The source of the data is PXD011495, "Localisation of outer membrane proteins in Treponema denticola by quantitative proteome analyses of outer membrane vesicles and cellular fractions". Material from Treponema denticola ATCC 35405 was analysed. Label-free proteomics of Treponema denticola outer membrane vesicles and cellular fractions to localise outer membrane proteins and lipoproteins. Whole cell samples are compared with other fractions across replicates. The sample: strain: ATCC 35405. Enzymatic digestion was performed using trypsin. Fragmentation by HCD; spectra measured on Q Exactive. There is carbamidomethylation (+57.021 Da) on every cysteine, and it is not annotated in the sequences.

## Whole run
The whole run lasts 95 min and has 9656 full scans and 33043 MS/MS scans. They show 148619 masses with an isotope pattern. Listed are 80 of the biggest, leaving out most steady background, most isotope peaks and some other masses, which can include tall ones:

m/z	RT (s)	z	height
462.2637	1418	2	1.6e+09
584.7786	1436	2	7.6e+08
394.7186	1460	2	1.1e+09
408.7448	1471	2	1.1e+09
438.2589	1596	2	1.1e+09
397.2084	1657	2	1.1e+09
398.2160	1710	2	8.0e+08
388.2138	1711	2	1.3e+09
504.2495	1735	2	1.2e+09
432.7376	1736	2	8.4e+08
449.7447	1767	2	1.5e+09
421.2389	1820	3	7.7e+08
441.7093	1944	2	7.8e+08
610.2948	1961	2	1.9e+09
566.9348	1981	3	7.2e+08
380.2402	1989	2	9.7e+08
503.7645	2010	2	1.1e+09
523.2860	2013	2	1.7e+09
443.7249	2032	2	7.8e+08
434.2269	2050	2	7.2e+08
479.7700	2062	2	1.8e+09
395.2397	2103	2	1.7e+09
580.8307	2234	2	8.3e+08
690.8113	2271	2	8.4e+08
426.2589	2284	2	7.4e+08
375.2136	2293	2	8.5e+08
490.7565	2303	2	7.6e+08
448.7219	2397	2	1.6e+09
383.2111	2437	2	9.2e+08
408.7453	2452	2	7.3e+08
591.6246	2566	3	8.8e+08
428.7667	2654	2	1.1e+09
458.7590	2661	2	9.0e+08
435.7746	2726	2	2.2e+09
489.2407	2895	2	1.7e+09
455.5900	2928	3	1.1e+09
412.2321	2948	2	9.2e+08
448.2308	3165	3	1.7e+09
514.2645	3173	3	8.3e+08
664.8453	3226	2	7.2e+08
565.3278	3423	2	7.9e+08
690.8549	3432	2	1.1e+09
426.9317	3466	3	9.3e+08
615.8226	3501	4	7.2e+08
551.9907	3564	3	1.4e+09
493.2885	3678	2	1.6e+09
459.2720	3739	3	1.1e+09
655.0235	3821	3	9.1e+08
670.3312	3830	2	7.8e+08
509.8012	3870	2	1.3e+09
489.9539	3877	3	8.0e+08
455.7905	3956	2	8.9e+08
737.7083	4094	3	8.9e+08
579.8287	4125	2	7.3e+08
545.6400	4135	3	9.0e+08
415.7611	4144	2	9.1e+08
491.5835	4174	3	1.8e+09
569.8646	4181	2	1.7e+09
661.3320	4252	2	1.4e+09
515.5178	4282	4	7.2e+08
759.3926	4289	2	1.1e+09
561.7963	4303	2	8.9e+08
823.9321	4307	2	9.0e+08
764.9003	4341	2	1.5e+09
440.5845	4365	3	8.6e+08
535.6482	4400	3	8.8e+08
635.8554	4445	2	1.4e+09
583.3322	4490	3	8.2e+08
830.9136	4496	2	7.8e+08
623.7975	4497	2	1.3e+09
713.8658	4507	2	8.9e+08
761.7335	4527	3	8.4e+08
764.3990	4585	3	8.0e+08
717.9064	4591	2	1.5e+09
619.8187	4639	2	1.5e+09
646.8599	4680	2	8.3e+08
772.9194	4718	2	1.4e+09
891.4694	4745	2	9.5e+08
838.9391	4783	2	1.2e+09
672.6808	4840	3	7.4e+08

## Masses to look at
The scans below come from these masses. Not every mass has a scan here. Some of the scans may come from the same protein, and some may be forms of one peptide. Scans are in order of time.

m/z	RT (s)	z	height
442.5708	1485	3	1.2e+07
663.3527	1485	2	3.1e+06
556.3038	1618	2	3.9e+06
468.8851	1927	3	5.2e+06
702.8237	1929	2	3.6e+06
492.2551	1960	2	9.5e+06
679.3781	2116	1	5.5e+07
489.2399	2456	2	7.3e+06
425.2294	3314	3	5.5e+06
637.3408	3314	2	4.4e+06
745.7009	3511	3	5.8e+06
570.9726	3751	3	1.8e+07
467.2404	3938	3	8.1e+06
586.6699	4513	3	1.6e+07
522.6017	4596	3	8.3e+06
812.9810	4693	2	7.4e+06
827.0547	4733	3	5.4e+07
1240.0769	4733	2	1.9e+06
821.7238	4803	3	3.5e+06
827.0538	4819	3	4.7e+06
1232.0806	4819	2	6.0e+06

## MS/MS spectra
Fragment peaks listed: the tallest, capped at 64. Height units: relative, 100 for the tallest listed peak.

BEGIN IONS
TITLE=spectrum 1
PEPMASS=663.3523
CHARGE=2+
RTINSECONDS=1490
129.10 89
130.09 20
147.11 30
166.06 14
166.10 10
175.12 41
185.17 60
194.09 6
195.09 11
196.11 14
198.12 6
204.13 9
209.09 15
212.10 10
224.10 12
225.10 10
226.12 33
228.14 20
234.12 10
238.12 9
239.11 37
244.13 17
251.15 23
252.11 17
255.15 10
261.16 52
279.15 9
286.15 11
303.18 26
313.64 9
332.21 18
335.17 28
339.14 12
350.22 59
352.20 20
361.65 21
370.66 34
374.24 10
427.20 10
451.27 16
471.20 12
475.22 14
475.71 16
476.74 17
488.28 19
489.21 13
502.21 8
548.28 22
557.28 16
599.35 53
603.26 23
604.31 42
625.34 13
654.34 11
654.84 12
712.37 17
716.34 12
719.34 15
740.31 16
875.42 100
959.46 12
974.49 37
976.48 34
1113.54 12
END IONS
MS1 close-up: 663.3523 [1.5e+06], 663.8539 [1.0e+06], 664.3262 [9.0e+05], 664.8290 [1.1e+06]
Peptide matches:
1. VIHTYSHNLNK - 0.99
Source protein: MutL protein (TDE_1024, Q73NX8)
Peak identities: y1-H2O = 129.10, a2 = 185.17, b3 = 350.22, y2 = 261.16, y8 = 976.48, y1 = 147.11, y9-H2O^2 = 548.28, int. IHT = 352.20, y1-NH3 = 130.09, y4 = 488.28, b3-H2O = 332.21, b8^2 = 476.74, y2-NH3 = 244.13, y6 = 712.37, y9^2 = 557.28, b4 = 451.27, int. HTYS = 489.21, y5 = 625.34, y9 = 1113.54, parent-NH3^2 = 654.84, int. SHN = 339.14, y8-NH3 = 959.46, parent-H2O^2 = 654.34, y3 = 374.24, int. YSHN = 502.21

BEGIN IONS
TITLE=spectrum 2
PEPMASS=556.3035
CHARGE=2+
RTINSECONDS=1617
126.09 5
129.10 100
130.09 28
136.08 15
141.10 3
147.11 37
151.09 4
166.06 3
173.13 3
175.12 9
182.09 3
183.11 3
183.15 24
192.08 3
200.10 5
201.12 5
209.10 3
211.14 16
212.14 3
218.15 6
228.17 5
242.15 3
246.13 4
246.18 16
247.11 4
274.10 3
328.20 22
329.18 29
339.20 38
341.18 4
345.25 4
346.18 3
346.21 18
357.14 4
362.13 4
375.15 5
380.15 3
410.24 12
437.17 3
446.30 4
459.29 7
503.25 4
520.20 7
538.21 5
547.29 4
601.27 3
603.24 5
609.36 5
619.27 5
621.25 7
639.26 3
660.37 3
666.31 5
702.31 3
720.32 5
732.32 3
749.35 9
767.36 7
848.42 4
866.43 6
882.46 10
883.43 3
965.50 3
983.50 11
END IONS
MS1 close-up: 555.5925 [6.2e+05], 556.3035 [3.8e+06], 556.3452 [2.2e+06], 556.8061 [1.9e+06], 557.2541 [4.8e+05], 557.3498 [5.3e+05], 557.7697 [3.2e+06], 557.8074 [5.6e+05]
Peptide matches:
1. KTGTDYTVVK - 0.99
Source protein: MutL protein (TDE_1024, Q73NX8)
Peak identities: y1-H2O = 129.10, y1 = 147.11, y1-NH3 = 130.09, y2 = 246.18, immonium Y = 136.08, y9 = 983.50, y8 = 882.46, b7-H2O = 749.35, b7 = 767.36, b8 = 866.43, b6 = 666.31, int. TGTD = 375.15, y5 = 609.36, y2-H2O = 228.17, y4 = 446.30, int. TDY-H2O = 362.13, y3 = 345.25, b8-H2O = 848.42, b5 = 503.25, b9 = 965.50, int. GTD = 274.10, int. TDY = 380.15, int. GTDY = 437.17, b2-H2O = 212.14

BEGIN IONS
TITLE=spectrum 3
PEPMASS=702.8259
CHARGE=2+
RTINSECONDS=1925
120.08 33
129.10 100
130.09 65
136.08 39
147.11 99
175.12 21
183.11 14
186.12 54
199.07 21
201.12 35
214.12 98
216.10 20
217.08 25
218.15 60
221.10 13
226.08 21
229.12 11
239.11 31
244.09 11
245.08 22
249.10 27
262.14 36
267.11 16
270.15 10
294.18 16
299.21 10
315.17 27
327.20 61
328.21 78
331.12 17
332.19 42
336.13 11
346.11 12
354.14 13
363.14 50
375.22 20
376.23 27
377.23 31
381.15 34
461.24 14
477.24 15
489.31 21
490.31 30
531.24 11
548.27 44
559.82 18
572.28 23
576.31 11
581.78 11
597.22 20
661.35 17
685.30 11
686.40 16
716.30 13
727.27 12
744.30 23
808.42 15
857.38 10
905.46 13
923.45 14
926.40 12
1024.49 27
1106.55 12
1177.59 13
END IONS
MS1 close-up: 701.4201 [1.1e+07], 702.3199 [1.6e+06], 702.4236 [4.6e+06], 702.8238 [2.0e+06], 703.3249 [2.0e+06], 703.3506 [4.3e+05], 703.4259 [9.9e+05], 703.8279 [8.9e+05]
Peptide matches:
1. NEHTDFISENAK - 0.99
Source protein: MutL protein (TDE_1024, Q73NX8)
Peak identities: y1-H2O = 129.10, y1 = 147.11, y1-NH3 = 130.09, y2 = 218.15, b3-H2O = 363.14, y5 = 548.27, y3 = 332.19, y2-NH3 = 201.12, b3 = 381.15, immonium F = 120.08, int. HT = 239.11, y3-NH3 = 315.17, y9 = 1024.49, int. EH-H2O = 249.10, int. TD = 217.08, y10-H2O^2 = 572.28, b6 = 744.30, int. TD-H2O = 199.07, b2-H2O = 226.08, b5 = 597.22, a2 = 216.10, int. SEN = 331.12, y6 = 661.35, int. EH = 267.11, y7 = 808.42, y4 = 461.24, y8 = 923.45, int. HT-H2O = 221.10, int. HTD = 354.14, a6 = 716.30, b8-H2O = 926.40, b6-NH3 = 727.27, y5-NH3 = 531.24, b2 = 244.09, int. HTD-H2O = 336.13, b7 = 857.38
Likely co-fragmented peptide: EVASNSELVQSSR (2+, m/z 703.35): y1 = 175.12, b2 = 229.12, y4 = 477.24, y5 = 576.31, y8 = 905.46, y10 = 1106.55, y11 = 1177.59

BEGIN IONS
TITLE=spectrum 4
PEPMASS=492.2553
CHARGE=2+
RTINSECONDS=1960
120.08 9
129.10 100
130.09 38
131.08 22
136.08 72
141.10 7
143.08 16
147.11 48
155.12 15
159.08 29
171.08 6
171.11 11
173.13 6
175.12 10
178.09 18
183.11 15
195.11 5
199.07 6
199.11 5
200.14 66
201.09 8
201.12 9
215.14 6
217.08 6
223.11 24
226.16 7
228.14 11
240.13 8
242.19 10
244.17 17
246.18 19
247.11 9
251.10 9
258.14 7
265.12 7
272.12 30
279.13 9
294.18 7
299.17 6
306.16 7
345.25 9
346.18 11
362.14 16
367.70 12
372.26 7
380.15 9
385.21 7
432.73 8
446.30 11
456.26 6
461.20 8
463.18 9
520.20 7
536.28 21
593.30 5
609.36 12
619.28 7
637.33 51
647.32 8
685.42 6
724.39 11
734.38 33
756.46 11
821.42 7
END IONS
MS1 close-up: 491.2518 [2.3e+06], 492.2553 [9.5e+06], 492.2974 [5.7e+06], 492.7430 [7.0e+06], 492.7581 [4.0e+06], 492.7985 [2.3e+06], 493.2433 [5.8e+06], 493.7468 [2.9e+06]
Against scan 2, the neutral mass is about 128.10 Da lighter. Shared peaks include that scan's y1, y2, y3, y4 and y5.
Peptide matches:
1. TGTDYTVVK - 0.99
Source protein: MutL protein (TDE_1024, Q73NX8)
Peak identities: y1-H2O = 129.10, immonium Y = 136.08, y1 = 147.11, y1-NH3 = 130.09, b2 = 159.08, a2 = 131.08, y2 = 246.18, int. TDY-H2O = 362.14, y5 = 609.36, y6 = 724.39, y4 = 446.30, y3 = 345.25, int. TDY = 380.15, y8-H2O^2 = 432.73, b5-H2O = 520.20, y4-NH3^2 = 215.14

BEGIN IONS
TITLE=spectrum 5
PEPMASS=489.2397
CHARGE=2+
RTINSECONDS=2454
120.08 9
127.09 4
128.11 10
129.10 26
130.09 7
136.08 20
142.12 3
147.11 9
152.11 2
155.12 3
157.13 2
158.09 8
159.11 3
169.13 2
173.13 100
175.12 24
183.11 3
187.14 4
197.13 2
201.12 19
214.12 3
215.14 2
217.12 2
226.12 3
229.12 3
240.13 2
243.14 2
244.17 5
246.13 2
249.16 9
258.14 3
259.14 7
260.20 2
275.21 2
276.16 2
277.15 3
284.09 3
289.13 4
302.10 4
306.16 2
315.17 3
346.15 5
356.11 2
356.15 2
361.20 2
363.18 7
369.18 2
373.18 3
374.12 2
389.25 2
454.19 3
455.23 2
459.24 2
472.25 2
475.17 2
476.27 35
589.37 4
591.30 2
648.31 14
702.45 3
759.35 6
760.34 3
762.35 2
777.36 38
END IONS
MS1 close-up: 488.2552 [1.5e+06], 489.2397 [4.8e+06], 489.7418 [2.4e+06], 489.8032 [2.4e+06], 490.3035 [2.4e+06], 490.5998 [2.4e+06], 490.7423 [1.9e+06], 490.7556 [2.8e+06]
Peptide matches:
1. TVEGDLGMR - 0.99
Source protein: MutL protein (TDE_1024, Q73NX8)
Peak identities: a2 = 173.13, y7 = 777.36, y4 = 476.27, y1 = 175.12, b2 = 201.12, y6 = 648.31, y1-NH3 = 158.09, y3 = 363.18, y7-H2O = 759.35, y3-NH3 = 346.15, int. EGD = 302.10, y2-NH3 = 289.13, int. EGD-H2O = 284.09, int. VE = 229.12, b2-H2O = 183.11, y4-NH3 = 459.24, y5 = 591.30, y2 = 306.16, b4-H2O = 369.18

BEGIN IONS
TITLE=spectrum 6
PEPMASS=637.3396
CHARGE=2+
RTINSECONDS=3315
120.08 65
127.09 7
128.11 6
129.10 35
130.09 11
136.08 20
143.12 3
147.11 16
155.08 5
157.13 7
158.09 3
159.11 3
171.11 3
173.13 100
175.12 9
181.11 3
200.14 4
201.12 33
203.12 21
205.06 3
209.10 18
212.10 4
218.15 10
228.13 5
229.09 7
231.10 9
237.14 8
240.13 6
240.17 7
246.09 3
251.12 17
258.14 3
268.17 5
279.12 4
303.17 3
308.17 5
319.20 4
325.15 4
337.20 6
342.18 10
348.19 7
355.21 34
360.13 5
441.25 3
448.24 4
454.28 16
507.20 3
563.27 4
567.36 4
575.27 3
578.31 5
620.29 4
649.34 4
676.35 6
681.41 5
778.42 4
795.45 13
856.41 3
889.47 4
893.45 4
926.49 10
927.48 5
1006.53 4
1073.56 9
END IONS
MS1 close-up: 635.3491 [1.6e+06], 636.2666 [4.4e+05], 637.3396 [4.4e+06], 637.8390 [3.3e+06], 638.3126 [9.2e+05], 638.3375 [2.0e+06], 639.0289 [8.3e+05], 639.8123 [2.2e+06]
Peptide matches:
1. SIFMNNIVHAK - 0.99
Source protein: MutL protein (TDE_1024, Q73NX8)
Peak identities: a2 = 173.13, immonium F = 120.08, y1-H2O = 129.10, y3 = 355.21, b2 = 201.12, int. HA = 209.10, int. FM-CO = 251.12, y4 = 454.28, y1 = 147.11, y7 = 795.45, y1-NH3 = 130.09, int. NNI = 342.18, y2 = 218.15, y8 = 926.49, y9 = 1073.56, int. VH = 237.14, int. NN = 229.09, b3 = 348.19, y3-H2O = 337.20, int. MNN = 360.13, int. VHA = 308.17, y6 = 681.41, int. NI = 228.13, y2-H2O = 200.14, int. FM = 279.12, y7-NH3 = 778.42, y5 = 567.36, int. MN = 246.09, int. FMNN = 507.20, int. HA-CO = 181.11, int. NNIV = 441.25, b5-H2O = 575.27
Likely co-fragmented peptide: ASVQNVLDEATK (2+, m/z 637.83): b3 = 258.14, y3 = 319.20, y4 = 448.24, y5 = 563.27, y6 = 676.35, y8 = 889.47

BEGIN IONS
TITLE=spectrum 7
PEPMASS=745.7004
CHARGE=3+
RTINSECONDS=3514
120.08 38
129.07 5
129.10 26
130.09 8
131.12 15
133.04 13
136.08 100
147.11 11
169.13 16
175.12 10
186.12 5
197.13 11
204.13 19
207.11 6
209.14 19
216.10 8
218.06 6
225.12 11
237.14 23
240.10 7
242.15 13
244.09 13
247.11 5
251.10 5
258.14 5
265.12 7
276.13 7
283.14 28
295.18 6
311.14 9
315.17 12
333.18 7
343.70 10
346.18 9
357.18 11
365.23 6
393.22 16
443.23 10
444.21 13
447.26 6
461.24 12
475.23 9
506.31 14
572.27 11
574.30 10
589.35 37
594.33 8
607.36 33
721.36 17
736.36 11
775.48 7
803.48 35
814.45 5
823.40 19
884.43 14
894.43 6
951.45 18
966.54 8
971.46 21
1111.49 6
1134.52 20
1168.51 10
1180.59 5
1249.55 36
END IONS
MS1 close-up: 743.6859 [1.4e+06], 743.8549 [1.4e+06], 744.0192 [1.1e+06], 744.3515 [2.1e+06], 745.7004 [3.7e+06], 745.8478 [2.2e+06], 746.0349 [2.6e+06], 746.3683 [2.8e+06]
Peptide matches:
1. HVGVLTPVYTGCGASFQQEGK - 0.99
Source protein: MutL protein (TDE_1024, Q73NX8)
Peak identities: immonium Y = 136.08, immonium F = 120.08, b8 = 803.48, b6 = 607.36, y1-H2O = 129.10, b2 = 237.14, a2 = 209.14, y7 = 823.40, y2 = 204.13, y9 = 951.45, int. PV-CO = 169.13, b4 = 393.22, b5 = 506.31, immonium C(cam) = 133.04, y4-NH3 = 444.21, y4 = 461.24, y3-H2O = 315.17, int. PV = 197.13, y6 = 736.36, y5-NH3 = 572.27, y1 = 147.11, b7-H2O^2 = 343.70, y4-H2O = 443.23, y11 = 1168.51, y1-NH3 = 130.09, int. GAS = 216.10, b9 = 966.54, int. YT = 265.12, a8 = 775.48, int. FQ = 276.13, y3 = 333.18, y8 = 894.43, int. GC = 218.06, y10 = 1111.49, b6-H2O^2 = 295.18, a4 = 365.23, int. YT-H2O = 247.11, int. GA = 129.07, y2-H2O = 186.12

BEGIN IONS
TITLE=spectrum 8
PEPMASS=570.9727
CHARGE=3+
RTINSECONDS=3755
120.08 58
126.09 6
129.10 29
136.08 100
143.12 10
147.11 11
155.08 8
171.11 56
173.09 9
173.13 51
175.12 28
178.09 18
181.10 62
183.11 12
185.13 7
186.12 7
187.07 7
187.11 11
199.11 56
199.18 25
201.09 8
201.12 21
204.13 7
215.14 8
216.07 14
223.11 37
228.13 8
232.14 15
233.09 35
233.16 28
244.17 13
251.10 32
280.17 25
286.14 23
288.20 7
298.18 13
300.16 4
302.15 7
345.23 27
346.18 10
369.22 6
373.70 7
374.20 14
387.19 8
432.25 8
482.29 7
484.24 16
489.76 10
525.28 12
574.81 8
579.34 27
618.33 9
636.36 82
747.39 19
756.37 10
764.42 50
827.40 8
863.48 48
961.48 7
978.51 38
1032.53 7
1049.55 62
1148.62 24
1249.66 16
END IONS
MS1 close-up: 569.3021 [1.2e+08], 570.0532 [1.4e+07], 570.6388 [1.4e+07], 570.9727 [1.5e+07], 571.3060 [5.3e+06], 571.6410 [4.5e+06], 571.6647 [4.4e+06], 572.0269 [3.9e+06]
Peptide matches:
1. YSLPTVADVQGPHGLR with an M+1 precursor - 0.99
Source protein: MutL protein (TDE_1024, Q73NX8)
Peak identities: immonium Y = 136.08, y6 = 636.36, int. PT-H2O = 181.10, y10 = 1049.55, int. VA = 171.11, int. PT = 199.11, int. SL-CO = 173.13, y7 = 764.42, y8 = 863.48, y9 = 978.51, a2 = 223.11, b2-H2O = 233.09, b2 = 251.10, y1 = 175.12, y5 = 579.34, y3 = 345.23, int. SLP-H2O = 280.17, y11 = 1148.62, int. VAD = 286.14, int. SL = 201.12, y7-NH3 = 747.39, y12 = 1249.66, int. PTVAD = 484.24, y7-NH3^2 = 374.20, int. SLP = 298.18, y10^2 = 525.28, int. SL-H2O = 183.11, y9^2 = 489.76, b3-H2O = 346.18, int. VA-CO = 143.12, int. VQ = 228.13, y11^2 = 574.81, int. GP = 155.08, int. TVAD = 387.19, y8^2 = 432.25, int. AD = 187.07, y4 = 482.29, y2 = 288.20, y10-NH3 = 1032.53, int. PTVA = 369.22

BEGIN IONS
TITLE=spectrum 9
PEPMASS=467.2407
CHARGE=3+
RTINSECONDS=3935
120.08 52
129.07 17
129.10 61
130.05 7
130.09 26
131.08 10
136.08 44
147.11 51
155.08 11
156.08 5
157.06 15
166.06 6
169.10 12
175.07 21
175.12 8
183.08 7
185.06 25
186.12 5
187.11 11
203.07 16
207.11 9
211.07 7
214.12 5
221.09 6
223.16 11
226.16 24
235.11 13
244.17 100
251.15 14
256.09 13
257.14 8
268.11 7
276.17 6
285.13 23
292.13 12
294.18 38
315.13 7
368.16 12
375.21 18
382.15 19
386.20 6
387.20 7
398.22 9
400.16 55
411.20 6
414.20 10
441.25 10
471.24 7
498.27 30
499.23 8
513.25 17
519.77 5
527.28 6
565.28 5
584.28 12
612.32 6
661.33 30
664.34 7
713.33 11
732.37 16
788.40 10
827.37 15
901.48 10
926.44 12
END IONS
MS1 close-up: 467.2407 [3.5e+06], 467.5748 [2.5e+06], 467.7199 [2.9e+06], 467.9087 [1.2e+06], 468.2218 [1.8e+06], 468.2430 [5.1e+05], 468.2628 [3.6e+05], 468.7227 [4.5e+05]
Peptide matches:
1. VDFHLAENVMPK - 0.99
Source protein: MutL protein (TDE_1024, Q73NX8)
Peak identities: y2 = 244.17, y1-H2O = 129.10, int. DFH = 400.16, immonium F = 120.08, y1 = 147.11, y1-NH3 = 130.09, y2-H2O = 226.16, y3 = 375.21, int. DFHL = 513.25, b8 = 926.44, a2 = 187.11, int. AENV = 414.20, y7 = 788.40, y8 = 901.48, int. FHL = 398.22, b4 = 499.23, int. AEN = 315.13, a4 = 471.24, b5 = 612.32, y9^2 = 519.77

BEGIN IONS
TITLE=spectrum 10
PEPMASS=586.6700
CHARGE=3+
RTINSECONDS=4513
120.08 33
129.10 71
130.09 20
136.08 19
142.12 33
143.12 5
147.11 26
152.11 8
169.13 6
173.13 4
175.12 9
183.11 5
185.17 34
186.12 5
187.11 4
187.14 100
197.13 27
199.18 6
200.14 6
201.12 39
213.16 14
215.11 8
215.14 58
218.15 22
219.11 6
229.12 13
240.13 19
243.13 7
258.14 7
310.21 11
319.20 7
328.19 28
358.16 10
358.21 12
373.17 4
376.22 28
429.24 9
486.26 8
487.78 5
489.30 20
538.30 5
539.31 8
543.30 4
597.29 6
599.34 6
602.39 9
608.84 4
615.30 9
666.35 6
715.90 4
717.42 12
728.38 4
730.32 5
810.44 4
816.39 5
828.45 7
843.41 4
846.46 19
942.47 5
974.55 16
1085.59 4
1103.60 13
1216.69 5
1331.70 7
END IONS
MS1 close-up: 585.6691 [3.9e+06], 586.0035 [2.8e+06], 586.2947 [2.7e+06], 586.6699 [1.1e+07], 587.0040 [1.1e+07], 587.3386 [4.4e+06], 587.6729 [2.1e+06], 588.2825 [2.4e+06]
Peptide matches:
1. ITLVDIEKEDIIGTAK - 0.99
Source protein: MutL protein (TDE_1024, Q73NX8)
Peak identities: a2 = 187.14, y1-H2O = 129.10, b2 = 215.14, y2-NH3 = 201.12, int. LV-CO = 185.17, y4 = 376.22, int. LVD = 328.19, b2-H2O = 197.13, y1 = 147.11, y2 = 218.15, y1-NH3 = 130.09, y5 = 489.30, int. EK-H2O = 240.13, y8 = 846.46, y9 = 974.55, int. LV = 213.16, y10 = 1103.60, int. DI = 229.12, y7 = 717.42, y4-H2O = 358.21, b3-H2O = 310.21, int. DIE = 358.16, int. TLVD = 429.24, y6 = 602.39, int. DIEK = 486.26, y3 = 319.20, y8-H2O = 828.45, int. EK = 258.14, y12 = 1331.70, int. IE = 243.13, y2-H2O = 200.14, y12^2 = 666.35, y9^2 = 487.78, y11 = 1216.69, y10-H2O = 1085.59, y13^2 = 715.90, int. KED = 373.17, y10-H2O^2 = 543.30, y11^2 = 608.84

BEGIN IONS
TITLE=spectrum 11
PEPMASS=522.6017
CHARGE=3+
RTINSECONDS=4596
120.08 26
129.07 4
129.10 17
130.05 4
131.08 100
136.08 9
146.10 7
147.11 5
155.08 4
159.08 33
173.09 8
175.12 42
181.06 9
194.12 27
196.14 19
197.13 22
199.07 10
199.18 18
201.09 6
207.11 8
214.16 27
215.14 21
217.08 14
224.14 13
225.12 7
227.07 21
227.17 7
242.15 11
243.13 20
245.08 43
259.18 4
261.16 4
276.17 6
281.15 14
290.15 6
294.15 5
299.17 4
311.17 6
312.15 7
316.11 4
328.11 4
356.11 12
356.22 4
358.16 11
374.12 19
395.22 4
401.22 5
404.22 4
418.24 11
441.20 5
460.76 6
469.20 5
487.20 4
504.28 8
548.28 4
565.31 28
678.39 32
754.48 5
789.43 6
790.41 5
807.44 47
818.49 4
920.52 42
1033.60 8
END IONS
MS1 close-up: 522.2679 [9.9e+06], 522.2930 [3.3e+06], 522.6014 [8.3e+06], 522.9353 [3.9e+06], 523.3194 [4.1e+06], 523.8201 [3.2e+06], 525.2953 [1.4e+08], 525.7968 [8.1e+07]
Peptide matches:
1. SAEDEIIEIFKDR with an M+1 precursor - 0.99
Source protein: MutL protein (TDE_1024, Q73NX8)
Peak identities: a2 = 131.08, y6 = 807.44, int. ED = 245.08, y7 = 920.52, y1 = 175.12, b2 = 159.08, y5 = 678.39, y4 = 565.31, immonium F = 120.08, int. EI-CO = 215.14, int. ED-H2O = 227.07, int. EI = 243.13, int. EDE = 374.12, int. II-CO = 199.18, int. ED-CO = 217.08, int. EDE-H2O = 356.11, y3 = 418.24, int. DEI = 358.16, y8 = 1033.60, int. IFKD = 504.28, int. AE-CO = 173.09, int. EI-H2O = 225.12, int. II = 227.17, int. AE = 201.09, int. FK = 276.17, y2 = 290.15, y6-H2O = 789.43, y7^2 = 460.76, y6-NH3 = 790.41, y3-NH3 = 401.22, y4-NH3 = 548.28, int. EII = 356.22, y6-H2O^2 = 395.22, int. IF = 261.16, y6^2 = 404.22, int. AED = 316.11

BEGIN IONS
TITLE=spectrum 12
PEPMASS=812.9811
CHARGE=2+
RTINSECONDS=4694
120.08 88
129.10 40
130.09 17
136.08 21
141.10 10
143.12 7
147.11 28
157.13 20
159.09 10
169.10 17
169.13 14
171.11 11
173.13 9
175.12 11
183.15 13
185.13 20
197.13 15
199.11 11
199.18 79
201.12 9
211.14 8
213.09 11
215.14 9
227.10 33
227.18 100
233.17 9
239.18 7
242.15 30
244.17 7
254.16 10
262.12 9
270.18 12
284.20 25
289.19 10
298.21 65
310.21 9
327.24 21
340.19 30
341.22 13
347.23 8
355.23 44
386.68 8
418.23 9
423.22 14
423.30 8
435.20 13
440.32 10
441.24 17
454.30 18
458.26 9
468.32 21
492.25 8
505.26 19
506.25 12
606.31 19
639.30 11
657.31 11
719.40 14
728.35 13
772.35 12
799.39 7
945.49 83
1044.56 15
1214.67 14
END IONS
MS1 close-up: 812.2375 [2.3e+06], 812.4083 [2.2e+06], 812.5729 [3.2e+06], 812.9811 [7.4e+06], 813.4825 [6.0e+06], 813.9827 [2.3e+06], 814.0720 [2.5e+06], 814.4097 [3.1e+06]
Peptide matches:
1. IIAIGLVPELTSEAAK - 0.99
Source protein: MutL protein (TDE_1024, Q73NX8)
Peak identities: b2 = 227.18, y9 = 945.49, a2 = 199.18, b3 = 298.21, int. IAIG = 355.23, y1-H2O = 129.10, int. PEL = 340.19, int. AIG = 242.15, y1 = 147.11, int. IGL = 284.20, b5 = 468.32, y5 = 505.26, y6 = 606.31, int. PELT = 441.24, y1-NH3 = 130.09, y10 = 1044.56, y7 = 719.40, y12 = 1214.67, int. GLV = 270.18, int. PELTSE = 657.31, a5 = 440.32, y3 = 289.19, y2-NH3 = 201.12, int. LVP = 310.21, y4 = 418.23

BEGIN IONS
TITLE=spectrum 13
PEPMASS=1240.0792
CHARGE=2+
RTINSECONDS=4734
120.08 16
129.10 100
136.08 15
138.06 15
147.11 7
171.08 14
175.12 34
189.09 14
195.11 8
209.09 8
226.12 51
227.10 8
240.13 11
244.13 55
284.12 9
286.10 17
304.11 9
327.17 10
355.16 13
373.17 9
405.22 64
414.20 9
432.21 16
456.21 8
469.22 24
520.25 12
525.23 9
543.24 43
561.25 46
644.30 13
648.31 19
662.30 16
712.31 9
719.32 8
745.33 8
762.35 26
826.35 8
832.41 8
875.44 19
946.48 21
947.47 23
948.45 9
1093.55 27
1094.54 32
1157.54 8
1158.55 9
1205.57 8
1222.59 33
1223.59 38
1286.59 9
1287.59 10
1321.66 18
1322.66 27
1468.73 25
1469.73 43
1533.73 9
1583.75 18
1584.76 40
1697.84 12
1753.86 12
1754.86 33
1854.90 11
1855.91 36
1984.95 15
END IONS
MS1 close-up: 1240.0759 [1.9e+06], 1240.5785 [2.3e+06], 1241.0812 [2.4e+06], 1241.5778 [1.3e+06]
Peptide matches:
1. STDKETGLDFVEFALNGADFM(+15.99)R - 0.99
Source protein: Conserved domain protein (TDE_1664, Q73M46)
Peak identities: y3-CH4SO = 405.22, b5 = 561.25, b5-H2O = 543.24, y13-CH4SO+i = 1469.73, y11-CH4SO+i = 1223.59, y1 = 175.12, y11-CH4SO = 1222.59, y10-CH4SO+i = 1094.54, y12-CH4SO+i = 1322.66, y10-CH4SO = 1093.55, b14-NH3^2 = 762.35, y13-CH4SO = 1468.73, y3 = 469.22, y9-CH4SO = 946.48, y6-CH4SO = 648.31, y8-CH4SO = 875.44, y14-CH4SO = 1583.75, y12-CH4SO = 1321.66, b3-H2O = 286.10, b4 = 432.21, immonium F = 120.08, b6 = 662.30, b2-H2O = 171.08, b2 = 189.09, int. DKE-H2O = 355.16, y16-CH4SO = 1753.86, y4-CH4SO = 520.25, y17-CH4SO = 1854.90, y11+i = 1287.59, b4-H2O = 414.20, int. DKE = 373.17, y6 = 712.31, b18^2 = 948.45, b3 = 304.11, y11 = 1286.59, y10+i = 1158.55, b8 = 832.41, b7 = 719.32, y7 = 826.35, y10 = 1157.54

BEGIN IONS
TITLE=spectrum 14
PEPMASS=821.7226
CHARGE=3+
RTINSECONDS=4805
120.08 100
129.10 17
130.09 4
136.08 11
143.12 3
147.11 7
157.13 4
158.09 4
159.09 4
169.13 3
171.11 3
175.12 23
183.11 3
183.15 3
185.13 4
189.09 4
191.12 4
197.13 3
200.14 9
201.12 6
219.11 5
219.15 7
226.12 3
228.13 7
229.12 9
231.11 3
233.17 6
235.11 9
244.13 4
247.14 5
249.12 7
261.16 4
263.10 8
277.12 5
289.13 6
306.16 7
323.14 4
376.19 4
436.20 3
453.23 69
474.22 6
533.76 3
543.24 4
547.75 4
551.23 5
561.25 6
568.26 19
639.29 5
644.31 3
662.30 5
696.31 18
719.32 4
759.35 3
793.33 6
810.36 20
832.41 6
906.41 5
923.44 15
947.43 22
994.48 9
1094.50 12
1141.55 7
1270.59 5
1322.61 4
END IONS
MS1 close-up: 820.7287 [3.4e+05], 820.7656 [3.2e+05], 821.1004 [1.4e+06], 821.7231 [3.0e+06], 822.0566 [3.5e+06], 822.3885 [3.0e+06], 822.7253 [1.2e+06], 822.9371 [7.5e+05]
Relative to scan 13, the neutral mass is about 16.00 Da lighter. Recurring here: that scan's b2, b5, b6, b7, b8 and y1. Shifted by that mass: that scan's y3 to 453.23, y6 to 696.31, y7 to 810.36, y10 to 1141.55, y11 to 1270.59.
Peptide matches:
1. STDKETGLDFVEFALNGADFMR - 0.99
Source protein: Conserved domain protein (TDE_1664, Q73M46)
Peak identities: immonium F = 120.08, y3 = 453.23, y1 = 175.12, b9 = 947.43, y7 = 810.36, y4 = 568.26, y6 = 696.31, y8 = 923.44, b10 = 1094.50, int. DF-CO = 235.11, int. LD = 229.12, y9 = 994.48, int. LN-CO = 200.14, int. DF = 263.10, int. EF-CO = 249.12, y10 = 1141.55, y2 = 306.16, int. FV-CO = 219.15, int. LN = 228.13, b5 = 561.25, y2-NH3 = 289.13, b8 = 832.41, b9^2 = 474.22, y7-NH3 = 793.33, int. LD-CO = 201.12, y8-NH3 = 906.41, int. FA = 219.11, y5 = 639.29, y11 = 1270.59, b6 = 662.30, y4-NH3 = 551.23, int. FV = 247.14, int. EF = 277.12, y1-NH3 = 158.09, b12 = 1322.61, int. AL-CO = 157.13, int. LDF = 376.19, b10^2 = 547.75, b2 = 189.09, int. DK = 244.13, int. FA-CO = 191.12, int. AL = 185.13, b5-H2O = 543.24, b7 = 719.32, y3-NH3 = 436.20, int. GL-CO = 143.12, int. GL = 171.11

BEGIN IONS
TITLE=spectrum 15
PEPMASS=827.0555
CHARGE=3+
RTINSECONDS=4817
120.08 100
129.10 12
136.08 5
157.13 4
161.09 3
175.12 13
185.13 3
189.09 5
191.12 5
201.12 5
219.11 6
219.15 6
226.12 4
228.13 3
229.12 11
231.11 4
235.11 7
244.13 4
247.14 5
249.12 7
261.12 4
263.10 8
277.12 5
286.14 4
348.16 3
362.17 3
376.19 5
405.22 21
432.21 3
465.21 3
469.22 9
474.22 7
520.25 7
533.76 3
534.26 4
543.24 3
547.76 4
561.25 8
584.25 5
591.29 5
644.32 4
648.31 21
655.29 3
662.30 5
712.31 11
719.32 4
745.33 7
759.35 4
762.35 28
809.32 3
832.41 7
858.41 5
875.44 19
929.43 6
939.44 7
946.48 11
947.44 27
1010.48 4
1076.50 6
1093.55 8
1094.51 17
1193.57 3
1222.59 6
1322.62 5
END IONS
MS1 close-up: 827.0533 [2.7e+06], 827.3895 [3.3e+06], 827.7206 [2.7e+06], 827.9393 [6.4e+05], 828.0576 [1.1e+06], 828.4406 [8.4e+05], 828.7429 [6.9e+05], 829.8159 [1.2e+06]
Same neutral mass as scan 13, in a different charge state. Recurring here: that scan's b4, b5, b6, b7, b8, y1, y3 and y6.
Peptide matches:
1. STDKETGLDFVEFALNGADFM(+15.99)R - 0.99
Source protein: Conserved domain protein (TDE_1664, Q73M46)
Peak identities: immonium F = 120.08, b14-NH3^2 = 762.35, b9 = 947.44, y3-CH4SO = 405.22, y6-CH4SO = 648.31, y8-CH4SO = 875.44, b10 = 1094.51, y1 = 175.12, y9-CH4SO = 946.48, int. LD = 229.12, y6 = 712.31, y3 = 469.22, y10-CH4SO = 1093.55, int. DF = 263.10, b5 = 561.25, y4-CH4SO = 520.25, int. DF-CO = 235.11, y8 = 939.44, int. EF-CO = 249.12, b9^2 = 474.22, b8 = 832.41, int. FV-CO = 219.15, y11-CH4SO = 1222.59, b10-H2O = 1076.50, int. FA = 219.11, b12 = 1322.62, int. EF = 277.12, int. FA-CO = 191.12, int. LDF = 376.19, y4 = 584.25, int. LD-CO = 201.12, b6 = 662.30, int. FV = 247.14, b2 = 189.09, y5-CH4SO = 591.29, b10^2 = 547.76, int. AL-CO = 157.13, int. DK = 244.13, y9 = 1010.48, int. GLD = 286.14, b7 = 719.32, b5-H2O = 543.24, int. EFA = 348.16, y7-NH3 = 809.32, b11 = 1193.57, int. DFV = 362.17, y5 = 655.29, b4 = 432.21, a2 = 161.09, int. AL = 185.13, b9-H2O^2 = 465.21, int. LN = 228.13

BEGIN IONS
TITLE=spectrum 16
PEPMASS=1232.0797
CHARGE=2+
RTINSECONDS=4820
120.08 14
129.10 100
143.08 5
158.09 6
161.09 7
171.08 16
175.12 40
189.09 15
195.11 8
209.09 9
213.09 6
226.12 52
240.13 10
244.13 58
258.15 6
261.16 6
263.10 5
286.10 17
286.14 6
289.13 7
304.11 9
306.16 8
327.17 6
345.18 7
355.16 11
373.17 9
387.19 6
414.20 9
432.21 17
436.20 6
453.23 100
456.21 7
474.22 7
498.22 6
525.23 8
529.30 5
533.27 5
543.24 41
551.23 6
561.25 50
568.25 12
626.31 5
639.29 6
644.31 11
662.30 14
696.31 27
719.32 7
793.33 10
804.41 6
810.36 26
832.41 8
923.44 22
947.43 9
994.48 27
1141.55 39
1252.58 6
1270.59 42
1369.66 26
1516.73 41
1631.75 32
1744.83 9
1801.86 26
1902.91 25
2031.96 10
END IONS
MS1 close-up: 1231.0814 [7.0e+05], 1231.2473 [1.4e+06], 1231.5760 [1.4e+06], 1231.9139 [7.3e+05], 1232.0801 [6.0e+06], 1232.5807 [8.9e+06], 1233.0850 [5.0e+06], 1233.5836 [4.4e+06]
The same neutral mass as scan 14, in a different charge state and at about the same time. Recurring here: scan 14's y4, y5, y6, y7, y8, y9, y10 and y11.
Peptide matches:
1. STDKETGLDFVEFALNGADFMR - 0.99
Source protein: Conserved domain protein (TDE_1664, Q73M46)
Peak identities: y3 = 453.23, int. DK = 244.13, b5 = 561.25, y11 = 1270.59, y13 = 1516.73, b5-H2O = 543.24, y1 = 175.12, y10 = 1141.55, y14 = 1631.75, y9 = 994.48, y6 = 696.31, y7 = 810.36, y16 = 1801.86, y12 = 1369.66, y17 = 1902.91, y8 = 923.44, b4 = 432.21, b3-H2O = 286.10, b2-H2O = 171.08, b2 = 189.09, immonium F = 120.08, b6 = 662.30, y4 = 568.25, int. DKE-H2O = 355.16, y7-NH3 = 793.33, y18 = 2031.96, int. KE-H2O = 240.13, b4-H2O = 414.20, y15 = 1744.83, b3 = 304.11, b9 = 947.43, int. DKE = 373.17, y2 = 306.16, b8 = 832.41, a2 = 161.09, y2-NH3 = 289.13, int. TDK = 345.18, b7 = 719.32, int. TDKE = 474.22, int. GLD = 286.14, int. TDK-H2O = 327.17, int. KE = 258.15, y5 = 639.29, int. TGLD = 387.19, y4-NH3 = 551.23, a8 = 804.41, y11-H2O = 1252.58, y1-NH3 = 158.09, y3-NH3 = 436.20, int. DF = 263.10

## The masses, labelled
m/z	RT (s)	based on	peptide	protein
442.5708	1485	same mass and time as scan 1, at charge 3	VIHTYSHNLNK	MutL protein (Q73NX8)
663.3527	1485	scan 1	VIHTYSHNLNK	MutL protein (Q73NX8)
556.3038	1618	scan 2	KTGTDYTVVK	MutL protein (Q73NX8)
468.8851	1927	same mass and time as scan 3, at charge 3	NEHTDFISENAK	MutL protein (Q73NX8)
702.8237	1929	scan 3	NEHTDFISENAK	MutL protein (Q73NX8)
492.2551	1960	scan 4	TGTDYTVVK	MutL protein (Q73NX8)
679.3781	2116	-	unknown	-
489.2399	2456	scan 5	TVEGDLGMR	MutL protein (Q73NX8)
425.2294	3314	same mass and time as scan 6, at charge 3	SIFMNNIVHAK	MutL protein (Q73NX8)
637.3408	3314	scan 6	SIFMNNIVHAK	MutL protein (Q73NX8)
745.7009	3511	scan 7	HVGVLTPVYTGCGASFQQEGK	MutL protein (Q73NX8)
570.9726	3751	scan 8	YSLPTVADVQGPHGLR with an M+1 precursor	MutL protein (Q73NX8)
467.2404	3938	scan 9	VDFHLAENVMPK	MutL protein (Q73NX8)
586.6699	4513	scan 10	ITLVDIEKEDIIGTAK	MutL protein (Q73NX8)
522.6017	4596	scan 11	SAEDEIIEIFKDR with an M+1 precursor	MutL protein (Q73NX8)
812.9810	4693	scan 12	IIAIGLVPELTSEAAK	MutL protein (Q73NX8)
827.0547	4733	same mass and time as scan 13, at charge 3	STDKETGLDFVEFALNGADFM(+15.99)R	Conserved domain protein (Q73M46)
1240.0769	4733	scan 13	STDKETGLDFVEFALNGADFM(+15.99)R	Conserved domain protein (Q73M46)
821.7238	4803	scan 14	STDKETGLDFVEFALNGADFMR	Conserved domain protein (Q73M46)
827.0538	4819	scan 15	STDKETGLDFVEFALNGADFM(+15.99)R	Conserved domain protein (Q73M46)
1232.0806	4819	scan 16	STDKETGLDFVEFALNGADFMR	Conserved domain protein (Q73M46)

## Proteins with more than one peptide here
- Scans 1, 2, 3, 4, 5, 6, 7, 8, 9, 10, 11 and 12: 12 peptides of MutL protein (TDE_1024, Q73NX8). These scans cover residues 16-31, 54-63, 76-91, 101-111, 162-186, 201-211, 289-313, 332-343 and 363-383 of its 459 residues.